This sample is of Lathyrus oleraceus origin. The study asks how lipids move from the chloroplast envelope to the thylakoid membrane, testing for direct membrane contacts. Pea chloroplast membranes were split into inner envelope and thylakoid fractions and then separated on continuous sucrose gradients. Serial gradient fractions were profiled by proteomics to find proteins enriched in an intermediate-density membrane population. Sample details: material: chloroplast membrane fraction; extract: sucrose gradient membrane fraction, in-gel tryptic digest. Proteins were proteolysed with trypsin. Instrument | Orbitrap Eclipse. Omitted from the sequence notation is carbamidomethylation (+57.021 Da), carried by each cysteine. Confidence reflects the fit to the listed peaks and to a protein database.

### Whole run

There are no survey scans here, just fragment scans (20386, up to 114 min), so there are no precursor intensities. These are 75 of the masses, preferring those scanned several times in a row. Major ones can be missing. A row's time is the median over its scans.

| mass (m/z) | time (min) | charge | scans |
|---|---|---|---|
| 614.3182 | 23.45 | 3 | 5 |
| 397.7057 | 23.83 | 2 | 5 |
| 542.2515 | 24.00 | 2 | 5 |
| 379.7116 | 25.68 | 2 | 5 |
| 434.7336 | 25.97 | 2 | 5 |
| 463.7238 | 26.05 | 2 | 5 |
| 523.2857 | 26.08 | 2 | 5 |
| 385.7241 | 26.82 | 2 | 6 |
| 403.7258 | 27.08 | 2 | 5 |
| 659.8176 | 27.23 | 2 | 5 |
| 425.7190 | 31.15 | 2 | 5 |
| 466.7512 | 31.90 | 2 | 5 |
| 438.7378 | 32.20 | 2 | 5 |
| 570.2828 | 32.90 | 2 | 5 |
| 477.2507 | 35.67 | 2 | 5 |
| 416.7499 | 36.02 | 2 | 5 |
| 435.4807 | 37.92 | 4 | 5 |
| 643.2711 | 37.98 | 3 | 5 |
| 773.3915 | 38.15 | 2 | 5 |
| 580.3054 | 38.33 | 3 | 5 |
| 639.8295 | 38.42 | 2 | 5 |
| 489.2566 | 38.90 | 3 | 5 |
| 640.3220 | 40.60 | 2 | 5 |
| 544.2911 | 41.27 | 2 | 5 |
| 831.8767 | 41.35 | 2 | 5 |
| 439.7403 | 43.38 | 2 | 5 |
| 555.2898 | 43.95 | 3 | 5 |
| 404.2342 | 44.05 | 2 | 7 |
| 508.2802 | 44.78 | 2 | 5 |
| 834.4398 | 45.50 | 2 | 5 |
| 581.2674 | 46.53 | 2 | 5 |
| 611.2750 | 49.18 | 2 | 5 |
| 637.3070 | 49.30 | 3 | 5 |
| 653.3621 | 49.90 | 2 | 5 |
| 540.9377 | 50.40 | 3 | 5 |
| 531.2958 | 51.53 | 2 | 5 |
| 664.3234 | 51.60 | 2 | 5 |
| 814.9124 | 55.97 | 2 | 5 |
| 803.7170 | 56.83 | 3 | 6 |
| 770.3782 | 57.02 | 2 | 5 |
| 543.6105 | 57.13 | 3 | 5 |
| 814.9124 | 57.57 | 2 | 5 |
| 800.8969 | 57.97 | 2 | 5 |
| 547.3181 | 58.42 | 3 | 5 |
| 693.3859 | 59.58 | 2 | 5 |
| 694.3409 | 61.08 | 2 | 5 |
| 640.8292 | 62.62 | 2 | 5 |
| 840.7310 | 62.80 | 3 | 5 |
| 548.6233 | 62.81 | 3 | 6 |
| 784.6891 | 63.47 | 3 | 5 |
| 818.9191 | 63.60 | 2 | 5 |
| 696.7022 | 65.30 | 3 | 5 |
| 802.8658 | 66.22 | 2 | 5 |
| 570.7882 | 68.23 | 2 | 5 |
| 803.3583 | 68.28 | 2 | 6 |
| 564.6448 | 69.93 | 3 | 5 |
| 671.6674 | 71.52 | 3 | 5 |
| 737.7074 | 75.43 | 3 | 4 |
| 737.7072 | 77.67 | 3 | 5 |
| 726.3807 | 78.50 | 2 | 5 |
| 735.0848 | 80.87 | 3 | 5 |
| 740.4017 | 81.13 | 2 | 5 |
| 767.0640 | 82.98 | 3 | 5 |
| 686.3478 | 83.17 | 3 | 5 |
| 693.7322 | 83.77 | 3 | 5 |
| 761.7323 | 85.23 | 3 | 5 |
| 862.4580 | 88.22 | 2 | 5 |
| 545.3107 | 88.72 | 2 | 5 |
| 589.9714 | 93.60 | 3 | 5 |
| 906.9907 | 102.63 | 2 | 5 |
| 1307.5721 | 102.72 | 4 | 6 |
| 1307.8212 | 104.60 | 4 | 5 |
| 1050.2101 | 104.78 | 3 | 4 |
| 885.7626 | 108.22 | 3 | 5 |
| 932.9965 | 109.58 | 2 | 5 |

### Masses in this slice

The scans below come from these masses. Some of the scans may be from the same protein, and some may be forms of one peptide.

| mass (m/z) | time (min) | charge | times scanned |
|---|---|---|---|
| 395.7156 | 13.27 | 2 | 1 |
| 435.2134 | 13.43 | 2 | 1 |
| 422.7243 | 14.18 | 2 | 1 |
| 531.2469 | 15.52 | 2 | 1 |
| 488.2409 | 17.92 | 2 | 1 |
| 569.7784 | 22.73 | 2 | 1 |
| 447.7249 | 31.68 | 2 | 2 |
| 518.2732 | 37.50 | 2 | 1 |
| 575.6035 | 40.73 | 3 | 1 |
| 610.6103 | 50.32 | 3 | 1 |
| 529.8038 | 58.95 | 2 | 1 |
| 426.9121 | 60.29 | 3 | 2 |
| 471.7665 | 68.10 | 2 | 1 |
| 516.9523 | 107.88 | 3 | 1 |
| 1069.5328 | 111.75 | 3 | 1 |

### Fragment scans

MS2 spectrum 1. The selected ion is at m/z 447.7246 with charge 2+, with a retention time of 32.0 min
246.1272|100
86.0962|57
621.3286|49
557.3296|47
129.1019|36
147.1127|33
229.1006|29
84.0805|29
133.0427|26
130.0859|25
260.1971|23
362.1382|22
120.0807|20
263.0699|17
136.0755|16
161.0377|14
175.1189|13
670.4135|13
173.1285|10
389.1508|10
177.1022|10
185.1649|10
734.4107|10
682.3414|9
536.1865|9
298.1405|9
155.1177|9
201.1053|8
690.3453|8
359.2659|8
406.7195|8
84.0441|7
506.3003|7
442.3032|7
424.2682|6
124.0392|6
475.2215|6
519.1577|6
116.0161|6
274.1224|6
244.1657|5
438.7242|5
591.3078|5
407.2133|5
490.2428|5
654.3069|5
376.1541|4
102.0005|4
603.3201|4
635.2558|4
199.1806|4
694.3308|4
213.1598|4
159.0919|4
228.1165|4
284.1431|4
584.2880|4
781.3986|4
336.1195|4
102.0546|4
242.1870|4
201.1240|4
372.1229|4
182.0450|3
Peak labels:
imm(K-NH3)	84.0805
imm(L/I)	86.0962
y1-H2O	129.1019
y1-NH3	130.0859
a1	133.0427
y1	147.1127
VL-CO internal	185.1649
VL internal	213.1598
y2-H2O	242.1870
a2	246.1272
y2	260.1971
DM[Oxidation] internal	263.0699
b2	274.1224
y3	359.2659
DM[Oxidation]V internal	362.1382
IDM[Oxidation] internal	376.1541
b3	389.1508
precursor-H2O^2	438.7242
y4-CH4SO	442.3032
IDM[Oxidation]V internal	475.2215
y4	506.3003
b4	536.1865
y5-CH4SO	557.3296
y5-H2O	603.3201
y5	621.3286
b5	635.2558
y6-CH4SO	670.4135
y6	734.4107
Interpretation: CIDM[Oxidation]VLK
Certainty: 99%
Protein: Protein root UVB sensitive 2 (KIW84_032055, A0A9D5B1Q2)

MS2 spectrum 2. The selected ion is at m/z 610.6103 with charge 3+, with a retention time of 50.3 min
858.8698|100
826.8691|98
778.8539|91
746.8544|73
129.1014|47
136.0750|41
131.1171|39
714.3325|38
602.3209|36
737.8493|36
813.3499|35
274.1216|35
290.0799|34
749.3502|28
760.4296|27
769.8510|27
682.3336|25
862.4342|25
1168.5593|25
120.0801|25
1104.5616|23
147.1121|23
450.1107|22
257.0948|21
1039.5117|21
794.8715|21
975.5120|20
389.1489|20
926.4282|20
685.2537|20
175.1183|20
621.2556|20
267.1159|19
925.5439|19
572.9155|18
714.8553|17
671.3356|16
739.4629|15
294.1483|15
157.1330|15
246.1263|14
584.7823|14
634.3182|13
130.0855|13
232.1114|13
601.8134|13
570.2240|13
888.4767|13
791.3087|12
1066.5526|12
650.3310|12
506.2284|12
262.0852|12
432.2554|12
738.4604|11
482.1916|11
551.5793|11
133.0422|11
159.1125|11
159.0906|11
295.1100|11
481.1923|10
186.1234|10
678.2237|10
Peak labels:
y1-H2O	129.1014
y1-NH3	130.0855
imm(C(cam))	133.0422
y1	147.1121
a2	246.1263
b2	274.1216
y2	294.1483
ECV internal	389.1489
CEC internal	450.1107
y4-CH4SO	506.2284
y4	570.2240
y13^3	572.9155
y9^2	584.7823
y10-CH4SO^2	602.3209
y5-CH4SO	621.2556
y10^2	634.3182
y11-CH4SO^2	682.3336
y5	685.2537
y11^2	714.3325
y12-CH4SO^2	746.8544
y6-CH4SO	749.3502
y12-H2O^2	769.8510
y12^2	778.8539
b6	791.3087
y6	813.3499
y13-CH4SO^2	826.8691
y13^2	858.8698
y7-CH4SO	862.4342
y7	926.4282
y8-CH4SO	975.5120
y8	1039.5117
y9-CH4SO	1104.5616
y9	1168.5593
Interpretation: LCECVELLKDM[Oxidation]EM[Oxidation]K
Certainty: 99%
Protein: PROP1-like PPR domain-containing protein (KIW84_074136, A0A9D4ZY80)

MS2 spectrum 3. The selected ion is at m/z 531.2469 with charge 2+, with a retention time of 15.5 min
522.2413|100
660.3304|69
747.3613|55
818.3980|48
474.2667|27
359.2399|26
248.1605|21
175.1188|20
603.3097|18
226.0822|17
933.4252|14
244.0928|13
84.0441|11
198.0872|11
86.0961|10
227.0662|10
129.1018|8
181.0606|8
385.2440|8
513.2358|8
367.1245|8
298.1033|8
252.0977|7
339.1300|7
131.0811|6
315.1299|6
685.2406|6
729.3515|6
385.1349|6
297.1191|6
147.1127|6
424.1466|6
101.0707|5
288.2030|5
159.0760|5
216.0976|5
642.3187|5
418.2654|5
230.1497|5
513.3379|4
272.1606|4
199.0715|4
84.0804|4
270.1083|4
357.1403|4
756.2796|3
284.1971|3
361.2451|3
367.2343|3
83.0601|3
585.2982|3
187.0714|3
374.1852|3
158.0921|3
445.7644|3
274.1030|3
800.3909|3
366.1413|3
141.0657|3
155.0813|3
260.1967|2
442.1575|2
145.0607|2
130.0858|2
Peak labels:
imm(E-H2O)	84.0441
imm(L/I)	86.0961
a1	101.0707
AS-CO internal	131.0811
AS-H2O internal	141.0657
SG internal	145.0607
y1-NH3	158.0921
AS internal	159.0760
y1	175.1188
DA internal	187.0714
a2	216.0976
b2-H2O	226.0822
b2-NH3	227.0662
b2	244.0928
DAS internal	274.1030
y2	288.2030
b3-H2O	297.1191
b3-NH3	298.1033
b3	315.1299
y3	359.2399
y7^2	374.1852
b4-NH3	385.1349
b5-NH3	442.1575
y4	474.2667
precursor-H2O^2	522.2413
y5-H2O	585.2982
y5	603.3097
y6-H2O	642.3187
y6	660.3304
b7-H2O	685.2406
y7-H2O	729.3515
y7	747.3613
b8-H2O	756.2796
y8-H2O	800.3909
y8	818.3980
y9	933.4252
Interpretation: QDASGEDALR
Certainty: 99%
Protein: Protein root UVB sensitive 2 (KIW84_032055, A0A9D5B1Q2)

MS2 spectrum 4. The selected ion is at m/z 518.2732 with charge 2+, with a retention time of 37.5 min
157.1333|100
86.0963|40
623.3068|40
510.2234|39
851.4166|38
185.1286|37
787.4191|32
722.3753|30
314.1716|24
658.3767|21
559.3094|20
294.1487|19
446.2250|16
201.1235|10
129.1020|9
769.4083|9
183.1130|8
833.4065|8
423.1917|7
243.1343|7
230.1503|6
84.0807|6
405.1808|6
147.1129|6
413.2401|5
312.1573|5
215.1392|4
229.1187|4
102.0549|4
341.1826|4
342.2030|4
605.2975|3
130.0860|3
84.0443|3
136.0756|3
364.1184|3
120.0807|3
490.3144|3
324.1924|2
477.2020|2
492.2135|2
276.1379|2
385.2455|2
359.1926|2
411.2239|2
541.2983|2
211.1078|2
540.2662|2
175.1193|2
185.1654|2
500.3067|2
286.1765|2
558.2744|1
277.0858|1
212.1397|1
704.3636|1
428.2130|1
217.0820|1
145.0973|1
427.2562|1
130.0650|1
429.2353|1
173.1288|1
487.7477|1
Peak labels:
imm(E-H2O)	84.0443
imm(K-NH3)	84.0807
imm(L/I)	86.0963
imm(E)	102.0549
y1-H2O	129.1020
y1-NH3	130.0860
y1	147.1129
a2	157.1333
LS-CO internal	173.1288
LS-H2O internal	183.1130
b2	185.1286
LS internal	201.1235
EV-H2O internal	211.1078
LE-CO internal	215.1392
SE internal	217.0820
EV internal	229.1187
y2-CH4SO	230.1503
LE internal	243.1343
y2-H2O	276.1379
EM[Oxidation] internal	277.0858
a3	286.1765
y2	294.1487
y5^2	312.1573
b3	314.1716
LEV-H2O internal	324.1924
LEV internal	342.2030
y3-CH4SO	359.1926
SEM[Oxidation] internal	364.1184
a4	385.2455
y3-H2O	405.1808
b4	413.2401
y3	423.1917
EVLS internal	429.2353
y4-CH4SO	446.2250
LSEM[Oxidation] internal	477.2020
y4-H2O	492.2135
y4	510.2234
y5-CH4SO	559.3094
y5-H2O	605.2975
y5	623.3068
y6-CH4SO	658.3767
y6-H2O	704.3636
y6	722.3753
y7-CH4SO	787.4191
y7-H2O	833.4065
y7	851.4166
Interpretation: ALEVLSEM[Oxidation]K
Certainty: 99%
Protein: PROP1-like PPR domain-containing protein (KIW84_074136, A0A9D4ZY80)

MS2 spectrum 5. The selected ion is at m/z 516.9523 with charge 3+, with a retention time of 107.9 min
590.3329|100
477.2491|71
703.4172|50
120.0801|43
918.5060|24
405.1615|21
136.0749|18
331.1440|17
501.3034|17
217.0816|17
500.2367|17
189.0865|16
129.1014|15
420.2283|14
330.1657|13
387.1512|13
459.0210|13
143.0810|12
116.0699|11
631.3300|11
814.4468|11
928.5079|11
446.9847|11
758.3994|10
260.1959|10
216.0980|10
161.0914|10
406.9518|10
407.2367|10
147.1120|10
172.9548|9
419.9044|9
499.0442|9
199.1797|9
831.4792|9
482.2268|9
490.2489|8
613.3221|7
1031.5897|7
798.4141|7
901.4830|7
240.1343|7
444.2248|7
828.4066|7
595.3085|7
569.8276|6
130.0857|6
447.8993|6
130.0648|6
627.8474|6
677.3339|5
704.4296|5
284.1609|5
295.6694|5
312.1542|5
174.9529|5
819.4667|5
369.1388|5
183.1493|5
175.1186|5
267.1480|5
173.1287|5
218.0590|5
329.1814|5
Peak labels:
y1-H2O	129.1014
y1-NH3	130.0857
y1	147.1120
a2	161.0914
b2	189.0865
SQ internal	216.0980
SE internal	217.0816
GC internal	218.0590
y2	260.1959
y5^2	295.6694
SEI-H2O internal	312.1542
LSQ internal	329.1814
SEI internal	330.1657
LGC internal	331.1440
b4-H2O	387.1512
b4	405.1615
y3	420.2283
ILGC internal	444.2248
y4	477.2491
b5-H2O	500.2367
y5	590.3329
b6-H2O	613.3221
b6	631.3300
y6	703.4172
y7-NH3	814.4468
b8-H2O	828.4066
y7	831.4792
y8-NH3	901.4830
y8	918.5060
y9	1031.5897
Interpretation: STSEILSQILGCLK
Certainty: 90%
Protein: PROP1-like PPR domain-containing protein (KIW84_074136, A0A9D4ZY80)

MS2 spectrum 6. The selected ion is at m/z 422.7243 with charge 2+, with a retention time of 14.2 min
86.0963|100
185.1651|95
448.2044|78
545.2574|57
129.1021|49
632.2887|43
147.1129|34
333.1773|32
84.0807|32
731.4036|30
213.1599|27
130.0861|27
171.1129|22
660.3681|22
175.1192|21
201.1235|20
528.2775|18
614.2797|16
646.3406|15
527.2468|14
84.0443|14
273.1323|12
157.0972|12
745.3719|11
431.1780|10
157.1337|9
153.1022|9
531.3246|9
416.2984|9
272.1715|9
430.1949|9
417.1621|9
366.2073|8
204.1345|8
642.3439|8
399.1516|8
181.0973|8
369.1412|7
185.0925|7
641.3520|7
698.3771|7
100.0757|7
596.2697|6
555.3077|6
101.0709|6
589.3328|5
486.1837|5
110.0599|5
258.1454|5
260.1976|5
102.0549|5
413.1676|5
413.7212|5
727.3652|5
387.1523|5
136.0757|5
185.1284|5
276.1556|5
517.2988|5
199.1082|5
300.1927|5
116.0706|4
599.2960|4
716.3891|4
Peak labels:
imm(E-H2O)	84.0443
imm(K-NH3)	84.0807
imm(L/I)	86.0963
imm(E)	102.0549
y1-H2O	129.1021
y1-NH3	130.0861
y1	147.1129
SP-CO internal	157.0972
SP internal	185.0925
a2	185.1651
LS internal	201.1235
b2	213.1599
y2-H2O	258.1454
y5^2	273.1323
y2	276.1556
b3	300.1927
y3	333.1773
PN[Deamidated]GE internal	399.1516
precursor-H2O^2	413.7212
y4-H2O	430.1949
y4-NH3	431.1780
y4	448.2044
y5-H2O	527.2468
y5	545.2574
y6-H2O	614.2797
y6	632.2887
y7-H2O	727.3652
y7	745.3719
Interpretation: VLSPN[Deamidated]GEK
Certainty: 99%
Protein: PROP1-like PPR domain-containing protein (KIW84_074136, A0A9D4ZY80)

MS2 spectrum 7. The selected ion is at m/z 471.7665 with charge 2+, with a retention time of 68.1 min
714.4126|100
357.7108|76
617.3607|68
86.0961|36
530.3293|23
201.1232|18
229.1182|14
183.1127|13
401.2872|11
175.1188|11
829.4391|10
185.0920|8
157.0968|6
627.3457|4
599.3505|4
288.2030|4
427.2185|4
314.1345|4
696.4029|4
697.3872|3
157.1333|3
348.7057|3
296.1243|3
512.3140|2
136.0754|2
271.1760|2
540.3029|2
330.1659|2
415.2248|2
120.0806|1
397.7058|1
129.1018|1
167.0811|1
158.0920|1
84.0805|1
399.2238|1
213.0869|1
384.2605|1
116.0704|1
Peak labels:
imm(L/I)	86.0961
PS-CO internal	157.0968
y1-NH3	158.0920
PS-H2O internal	167.0811
y1	175.1188
PS internal	185.0920
a2	201.1232
DP internal	213.0869
b2	229.1182
y2-NH3	271.1760
y2	288.2030
PSE-H2O internal	296.1243
PSE internal	314.1345
SEL internal	330.1659
y6-H2O^2	348.7057
y6^2	357.7108
y3-NH3	384.2605
y3	401.2872
y7^2	415.2248
PSEL internal	427.2185
y4-H2O	512.3140
y4	530.3293
PSELL internal	540.3029
y5-H2O	599.3505
y5	617.3607
y6-H2O	696.4029
y6-NH3	697.3872
y6	714.4126
y7	829.4391
Interpretation: IDPSELLR
Certainty: 99%
Protein: PROP1-like PPR domain-containing protein (KIW84_074136, A0A9D4ZY80)

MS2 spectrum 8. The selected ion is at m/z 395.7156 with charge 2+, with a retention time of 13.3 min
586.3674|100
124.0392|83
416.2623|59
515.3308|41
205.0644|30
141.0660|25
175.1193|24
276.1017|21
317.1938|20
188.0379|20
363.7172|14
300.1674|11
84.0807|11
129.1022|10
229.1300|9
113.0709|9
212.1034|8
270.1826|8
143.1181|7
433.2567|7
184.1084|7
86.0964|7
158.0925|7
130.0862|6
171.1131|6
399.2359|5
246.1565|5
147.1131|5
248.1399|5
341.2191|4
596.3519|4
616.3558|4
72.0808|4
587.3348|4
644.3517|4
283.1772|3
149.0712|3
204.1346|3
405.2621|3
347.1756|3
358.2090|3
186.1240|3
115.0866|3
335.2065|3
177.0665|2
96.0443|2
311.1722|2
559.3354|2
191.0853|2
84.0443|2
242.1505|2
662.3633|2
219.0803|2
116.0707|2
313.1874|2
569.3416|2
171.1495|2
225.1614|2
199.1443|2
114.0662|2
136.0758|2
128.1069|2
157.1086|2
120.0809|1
Peak labels:
imm(V)	72.0808
b2-CH4SO	141.0660
AV-CO internal	143.1181
y1-H2O	157.1086
y1-NH3	158.0925
AV internal	171.1131
VV-CO internal	171.1495
y1	175.1193
M[Oxidation]A-CO internal	191.0853
VV internal	199.1443
b2	205.0644
b3-CH4SO	212.1034
M[Oxidation]A internal	219.0803
y2-NH3	229.1300
VAA internal	242.1505
y2	246.1565
AVV internal	270.1826
b3	276.1017
y3-NH3	300.1674
b4-CH4SO	311.1722
y3	317.1938
AVVA internal	341.2191
precursor-CH4SO^2	363.7172
y4-NH3	399.2359
y4	416.2623
y5	515.3308
y6-NH3	569.3416
y6	586.3674
Interpretation: GM[Oxidation]AVVAAR
Certainty: 99%
Protein: Protein root UVB sensitive 2 (KIW84_032055, A0A9D5B1Q2)

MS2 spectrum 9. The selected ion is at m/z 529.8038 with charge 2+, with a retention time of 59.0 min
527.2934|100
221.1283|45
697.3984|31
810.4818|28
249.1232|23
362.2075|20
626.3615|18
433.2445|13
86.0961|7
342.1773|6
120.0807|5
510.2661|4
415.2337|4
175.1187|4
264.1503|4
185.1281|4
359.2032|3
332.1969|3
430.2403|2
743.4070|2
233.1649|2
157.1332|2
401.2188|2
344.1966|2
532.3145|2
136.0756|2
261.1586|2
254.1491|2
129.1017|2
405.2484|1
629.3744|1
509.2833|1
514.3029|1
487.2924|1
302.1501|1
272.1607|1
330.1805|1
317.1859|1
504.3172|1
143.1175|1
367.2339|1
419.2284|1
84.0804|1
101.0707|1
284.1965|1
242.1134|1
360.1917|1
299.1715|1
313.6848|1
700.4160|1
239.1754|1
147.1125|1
Peak labels:
imm(L/I)	86.0961
imm(F)	120.0807
LA-CO internal	157.1332
y1	175.1187
LA internal	185.1281
a2	221.1283
FL-CO internal	233.1649
b2	249.1232
FL internal	261.1586
y5^2	264.1503
LAV internal	284.1965
y6^2	313.6848
FLA internal	332.1969
y3-NH3	342.1773
b3-H2O	344.1966
y3	359.2032
b3	362.2075
a4	405.2484
b4-H2O	415.2337
y4	430.2403
b4	433.2445
a5	504.3172
y5-H2O	509.2833
y5-NH3	510.2661
b5-H2O	514.3029
y5	527.2934
b5	532.3145
y6	626.3615
y7	697.3984
y8	810.4818
Interpretation: TFLAVPAPSR
Certainty: 99%
Protein: Small ribosomal subunit protein uS17c (RPS17, P17092)

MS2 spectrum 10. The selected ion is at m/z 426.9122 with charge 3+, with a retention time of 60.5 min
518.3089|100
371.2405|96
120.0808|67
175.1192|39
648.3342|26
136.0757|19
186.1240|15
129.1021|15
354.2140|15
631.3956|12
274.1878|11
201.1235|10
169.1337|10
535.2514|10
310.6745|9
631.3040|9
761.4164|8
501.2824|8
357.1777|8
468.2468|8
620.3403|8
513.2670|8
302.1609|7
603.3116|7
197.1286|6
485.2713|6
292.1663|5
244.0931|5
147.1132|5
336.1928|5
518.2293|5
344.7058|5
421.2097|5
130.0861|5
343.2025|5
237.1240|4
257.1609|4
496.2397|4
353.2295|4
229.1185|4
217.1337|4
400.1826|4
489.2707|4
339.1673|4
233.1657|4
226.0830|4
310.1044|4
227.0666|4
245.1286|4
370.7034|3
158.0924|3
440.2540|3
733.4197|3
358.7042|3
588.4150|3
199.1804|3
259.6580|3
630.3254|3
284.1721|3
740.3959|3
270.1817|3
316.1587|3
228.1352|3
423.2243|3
Peak labels:
imm(F)	120.0808
imm(Y)	136.0757
y1-NH3	158.0924
PV-CO internal	169.1337
y1	175.1192
y3^2	186.1240
PV internal	197.1286
FP-CO internal	217.1337
EN-H2O internal	226.0830
NL internal	228.1352
EN internal	244.0931
FP internal	245.1286
y2-NH3	257.1609
y4^2	259.6580
y2	274.1878
b2	292.1663
b5-NH3^2	316.1587
ENL-H2O internal	339.1673
y3-H2O	353.2295
y3-NH3	354.2140
ENL internal	357.1777
y3	371.2405
b3	421.2097
KENL internal	485.2713
y4-NH3	501.2824
b4-NH3	518.2293
y4	518.3089
b4	535.2514
a5	620.3403
b5-H2O	630.3254
b5-NH3	631.3040
y5	631.3956
b5	648.3342
b6	761.4164
Interpretation: YKENLLFPVR
Certainty: 98%
Protein: Protein root UVB sensitive 2 (KIW84_032055, A0A9D5B1Q2)

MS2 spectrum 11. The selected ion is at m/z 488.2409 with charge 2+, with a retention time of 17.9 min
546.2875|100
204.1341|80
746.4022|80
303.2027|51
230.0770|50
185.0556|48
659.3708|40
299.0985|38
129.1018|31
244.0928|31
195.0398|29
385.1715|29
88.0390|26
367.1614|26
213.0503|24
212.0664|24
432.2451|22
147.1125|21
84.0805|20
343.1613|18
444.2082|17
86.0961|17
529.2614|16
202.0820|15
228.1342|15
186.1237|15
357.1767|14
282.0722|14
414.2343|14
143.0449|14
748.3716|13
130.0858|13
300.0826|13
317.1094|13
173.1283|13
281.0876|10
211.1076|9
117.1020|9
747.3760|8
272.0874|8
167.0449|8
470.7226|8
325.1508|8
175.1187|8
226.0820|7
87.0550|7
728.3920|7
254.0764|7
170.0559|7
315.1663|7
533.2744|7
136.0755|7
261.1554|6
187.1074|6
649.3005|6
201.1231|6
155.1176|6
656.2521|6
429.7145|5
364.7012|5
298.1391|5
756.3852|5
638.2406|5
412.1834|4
Peak labels:
imm(K-NH3)	84.0805
imm(L/I)	86.0961
imm(N)	87.0550
a1	88.0390
y1-H2O	129.1018
y1-NH3	130.0858
y1	147.1125
SL-CO internal	173.1283
y2-H2O	186.1237
y2-NH3	187.1074
SL internal	201.1231
a2	202.0820
y2	204.1341
b2-H2O	212.0664
b2-NH3	213.0503
NE-H2O internal	226.0820
LN internal	228.1342
b2	230.0770
NE internal	244.0928
b3-H2O	299.0985
b3-NH3	300.0826
y3	303.2027
NSL internal	315.1663
b3	317.1094
NEV-H2O internal	325.1508
NEV internal	343.1613
LNE internal	357.1767
y7-H2O^2	364.7012
b4-H2O	412.1834
y4-H2O	414.2343
y4	432.2451
SLNE internal	444.2082
y5-NH3	529.2614
y5	546.2875
b6-NH3	656.2521
y6	659.3708
y7-H2O	728.3920
y7	746.4022
Interpretation: DNSLNEVGK
Certainty: 99%
Protein: PROP1-like PPR domain-containing protein (KIW84_074136, A0A9D4ZY80)

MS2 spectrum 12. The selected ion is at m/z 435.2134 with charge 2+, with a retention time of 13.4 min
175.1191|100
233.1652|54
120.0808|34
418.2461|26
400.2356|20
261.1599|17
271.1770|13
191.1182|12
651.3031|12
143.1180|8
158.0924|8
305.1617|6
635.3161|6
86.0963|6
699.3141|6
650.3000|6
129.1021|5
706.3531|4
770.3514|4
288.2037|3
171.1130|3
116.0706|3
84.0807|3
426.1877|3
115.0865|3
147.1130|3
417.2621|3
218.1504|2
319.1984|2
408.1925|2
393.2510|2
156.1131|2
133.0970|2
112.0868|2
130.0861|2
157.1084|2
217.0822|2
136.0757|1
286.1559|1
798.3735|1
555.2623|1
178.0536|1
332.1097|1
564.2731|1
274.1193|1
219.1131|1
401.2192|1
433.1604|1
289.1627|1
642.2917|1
Peak labels:
imm(K-NH3)	84.0807
imm(F)	120.0808
y1-H2O	129.1021
y1-NH3	130.0861
a2	143.1180
y1	147.1130
b2	171.1130
y3	408.1925
y4	555.2623
y6-CH4SO	635.3161
y5	642.2917
y6	699.3141
y7-CH4SO	706.3531
y7	770.3514
Interpretation: VAGSFM[Oxidation]NK
Certainty: 99%
Protein: Protein root UVB sensitive 2 (KIW84_032055, A0A9D5B1Q2)

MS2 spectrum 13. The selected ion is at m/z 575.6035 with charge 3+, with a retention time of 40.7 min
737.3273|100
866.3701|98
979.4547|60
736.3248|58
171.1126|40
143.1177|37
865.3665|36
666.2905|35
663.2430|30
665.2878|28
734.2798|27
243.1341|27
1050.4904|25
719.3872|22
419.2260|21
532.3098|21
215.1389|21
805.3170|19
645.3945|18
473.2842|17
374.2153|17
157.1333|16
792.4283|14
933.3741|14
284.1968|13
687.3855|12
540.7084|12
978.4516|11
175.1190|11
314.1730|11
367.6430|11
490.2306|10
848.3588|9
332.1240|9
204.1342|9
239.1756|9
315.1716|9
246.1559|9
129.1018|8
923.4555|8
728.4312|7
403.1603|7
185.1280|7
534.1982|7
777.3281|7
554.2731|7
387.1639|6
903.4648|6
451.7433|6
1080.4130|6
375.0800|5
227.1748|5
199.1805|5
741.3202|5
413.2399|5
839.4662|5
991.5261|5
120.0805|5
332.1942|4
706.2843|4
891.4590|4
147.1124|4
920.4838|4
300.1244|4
Peak labels:
y1-H2O	129.1018
y1	147.1124
y2	204.1342
b5^2	332.1240
y3	332.1942
b6^2	367.6430
b3	387.1639
b7^2	403.1603
y4	419.2260
y8-H2O^2	451.7433
y5	532.3098
b4	534.1982
b9^2	540.7084
precursor-CH4SO^3	554.2731
y6	645.3945
b5	663.2430
a6	706.2843
y7-CH4SO	728.4312
b6	734.2798
b7-CH4SO	741.3202
y7	792.4283
b7	805.3170
y8-NH3	903.4648
y8	920.4838
b8	933.3741
y9	991.5261
b9	1080.4130
Interpretation: RDDM[Oxidation]EAAQM[Oxidation]LLSQGK
Certainty: 99%
Protein: PROP1-like PPR domain-containing protein (KIW84_074136, A0A9D4ZY80)

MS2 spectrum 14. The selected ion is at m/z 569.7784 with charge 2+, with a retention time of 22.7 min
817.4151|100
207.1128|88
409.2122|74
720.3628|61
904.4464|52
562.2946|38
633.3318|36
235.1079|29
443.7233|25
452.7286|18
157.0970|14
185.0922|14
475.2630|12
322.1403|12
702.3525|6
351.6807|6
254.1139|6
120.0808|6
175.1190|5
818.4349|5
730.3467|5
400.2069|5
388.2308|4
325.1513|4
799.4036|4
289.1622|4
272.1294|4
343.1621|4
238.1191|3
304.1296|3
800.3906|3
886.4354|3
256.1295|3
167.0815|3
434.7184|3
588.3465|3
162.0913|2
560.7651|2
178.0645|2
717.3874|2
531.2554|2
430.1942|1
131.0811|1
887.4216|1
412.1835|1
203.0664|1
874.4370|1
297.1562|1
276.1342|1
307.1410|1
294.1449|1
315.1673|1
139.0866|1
Peak labels:
imm(F)	120.0808
SP-CO internal	157.0970
SP-H2O internal	167.0815
y1	175.1190
SP internal	185.0922
a2	207.1128
b2	235.1079
PSA-H2O internal	238.1191
PSA internal	256.1295
y2	289.1622
a3	294.1449
b3-H2O	304.1296
b3	322.1403
SPSA internal	343.1621
y7-H2O^2	351.6807
y3	388.2308
y8-H2O^2	400.2069
y8^2	409.2122
PSASS internal	430.1942
y9-H2O^2	443.7233
y9^2	452.7286
y4	475.2630
y5	562.2946
y6	633.3318
y7-H2O	702.3525
y7	720.3628
y8-H2O	799.4036
y8-NH3	800.3906
y8	817.4151
y9-H2O	886.4354
y9-NH3	887.4216
y9	904.4464
Interpretation: SFSPSASSVNR
Certainty: 99%
Protein: PROP1-like PPR domain-containing protein (KIW84_074136, A0A9D4ZY80)

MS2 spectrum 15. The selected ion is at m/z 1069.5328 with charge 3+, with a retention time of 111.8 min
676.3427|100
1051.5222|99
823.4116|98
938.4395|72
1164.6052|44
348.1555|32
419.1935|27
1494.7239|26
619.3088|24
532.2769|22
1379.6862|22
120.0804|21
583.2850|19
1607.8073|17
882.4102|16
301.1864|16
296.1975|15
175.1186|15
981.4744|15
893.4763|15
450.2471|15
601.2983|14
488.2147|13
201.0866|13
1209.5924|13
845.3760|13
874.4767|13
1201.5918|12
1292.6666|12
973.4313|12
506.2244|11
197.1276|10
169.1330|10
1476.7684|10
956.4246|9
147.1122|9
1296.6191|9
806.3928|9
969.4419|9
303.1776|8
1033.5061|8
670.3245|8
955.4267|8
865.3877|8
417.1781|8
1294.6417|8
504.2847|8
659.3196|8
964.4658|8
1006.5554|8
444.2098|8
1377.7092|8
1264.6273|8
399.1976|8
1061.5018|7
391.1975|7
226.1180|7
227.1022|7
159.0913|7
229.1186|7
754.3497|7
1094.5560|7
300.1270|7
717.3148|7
Peak labels:
imm(F)	120.0804
y1	175.1186
b2	201.0866
PQ internal	226.1180
PE internal	227.1022
ID internal	229.1186
y2	303.1776
b3	348.1555
a4	391.1975
VGNQ internal	399.1976
b4	419.1935
IDSQ internal	444.2098
y3	450.2471
a5	504.2847
b5	532.2769
PQGSNV internal	583.2850
b6-H2O	601.2983
b6	619.3088
y5-NH3	659.3196
y5	676.3427
y6	823.4116
y7	938.4395
y8-H2O	1033.5061
y8	1051.5222
y9	1164.6052
b12	1201.5918
y10	1292.6666
y23^2	1294.6417
y11	1379.6862
y12	1494.7239
y13	1607.8073
Interpretation: AEFALSPQGSNVGNQVIDSQILDFPEFQR
Certainty: 99%
Protein: PROP1-like PPR domain-containing protein (KIW84_074136, A0A9D4ZY80)

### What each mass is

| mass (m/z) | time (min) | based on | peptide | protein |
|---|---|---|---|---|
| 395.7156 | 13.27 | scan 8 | GM[Oxidation]AVVAAR | Protein root UVB sensitive 2 (A0A9D5B1Q2) |
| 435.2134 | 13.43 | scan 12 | VAGSFM[Oxidation]NK | Protein root UVB sensitive 2 (A0A9D5B1Q2) |
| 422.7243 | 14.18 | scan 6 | VLSPN[Deamidated]GEK | PROP1-like PPR domain-containing protein (A0A9D4ZY80) |
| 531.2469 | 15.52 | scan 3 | QDASGEDALR | Protein root UVB sensitive 2 (A0A9D5B1Q2) |
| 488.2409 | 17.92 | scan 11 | DNSLNEVGK | PROP1-like PPR domain-containing protein (A0A9D4ZY80) |
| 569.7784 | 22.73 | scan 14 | SFSPSASSVNR | PROP1-like PPR domain-containing protein (A0A9D4ZY80) |
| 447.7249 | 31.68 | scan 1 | CIDM[Oxidation]VLK | Protein root UVB sensitive 2 (A0A9D5B1Q2) |
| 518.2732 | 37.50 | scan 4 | ALEVLSEM[Oxidation]K | PROP1-like PPR domain-containing protein (A0A9D4ZY80) |
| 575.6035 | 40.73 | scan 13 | RDDM[Oxidation]EAAQM[Oxidation]LLSQGK | PROP1-like PPR domain-containing protein (A0A9D4ZY80) |
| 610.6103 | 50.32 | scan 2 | LCECVELLKDM[Oxidation]EM[Oxidation]K | PROP1-like PPR domain-containing protein (A0A9D4ZY80) |
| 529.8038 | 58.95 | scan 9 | TFLAVPAPSR | RPS17 |
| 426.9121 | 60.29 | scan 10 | YKENLLFPVR | Protein root UVB sensitive 2 (A0A9D5B1Q2) |
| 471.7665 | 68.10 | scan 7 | IDPSELLR | PROP1-like PPR domain-containing protein (A0A9D4ZY80) |
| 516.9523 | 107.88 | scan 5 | STSEILSQILGCLK | PROP1-like PPR domain-containing protein (A0A9D4ZY80) |
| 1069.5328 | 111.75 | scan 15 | AEFALSPQGSNVGNQVIDSQILDFPEFQR | PROP1-like PPR domain-containing protein (A0A9D4ZY80) |

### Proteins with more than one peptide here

- Scans 1, 3, 8, 10 and 12: 5 peptides of Protein root UVB sensitive 2 (KIW84_032055, A0A9D5B1Q2). These scans cover residues 45-52, 174-181, 286-295 and 337-353 of its 414 residues.
- Scans 2, 4, 5, 6, 7, 11, 13, 14 and 15: 9 peptides of PROP1-like PPR domain-containing protein (KIW84_074136, A0A9D4ZY80). These scans cover residues 112-149, 317-327, 395-402, 413-426, 788-796, 817-831, 939-952 and 1063-1070 of its 1154 residues.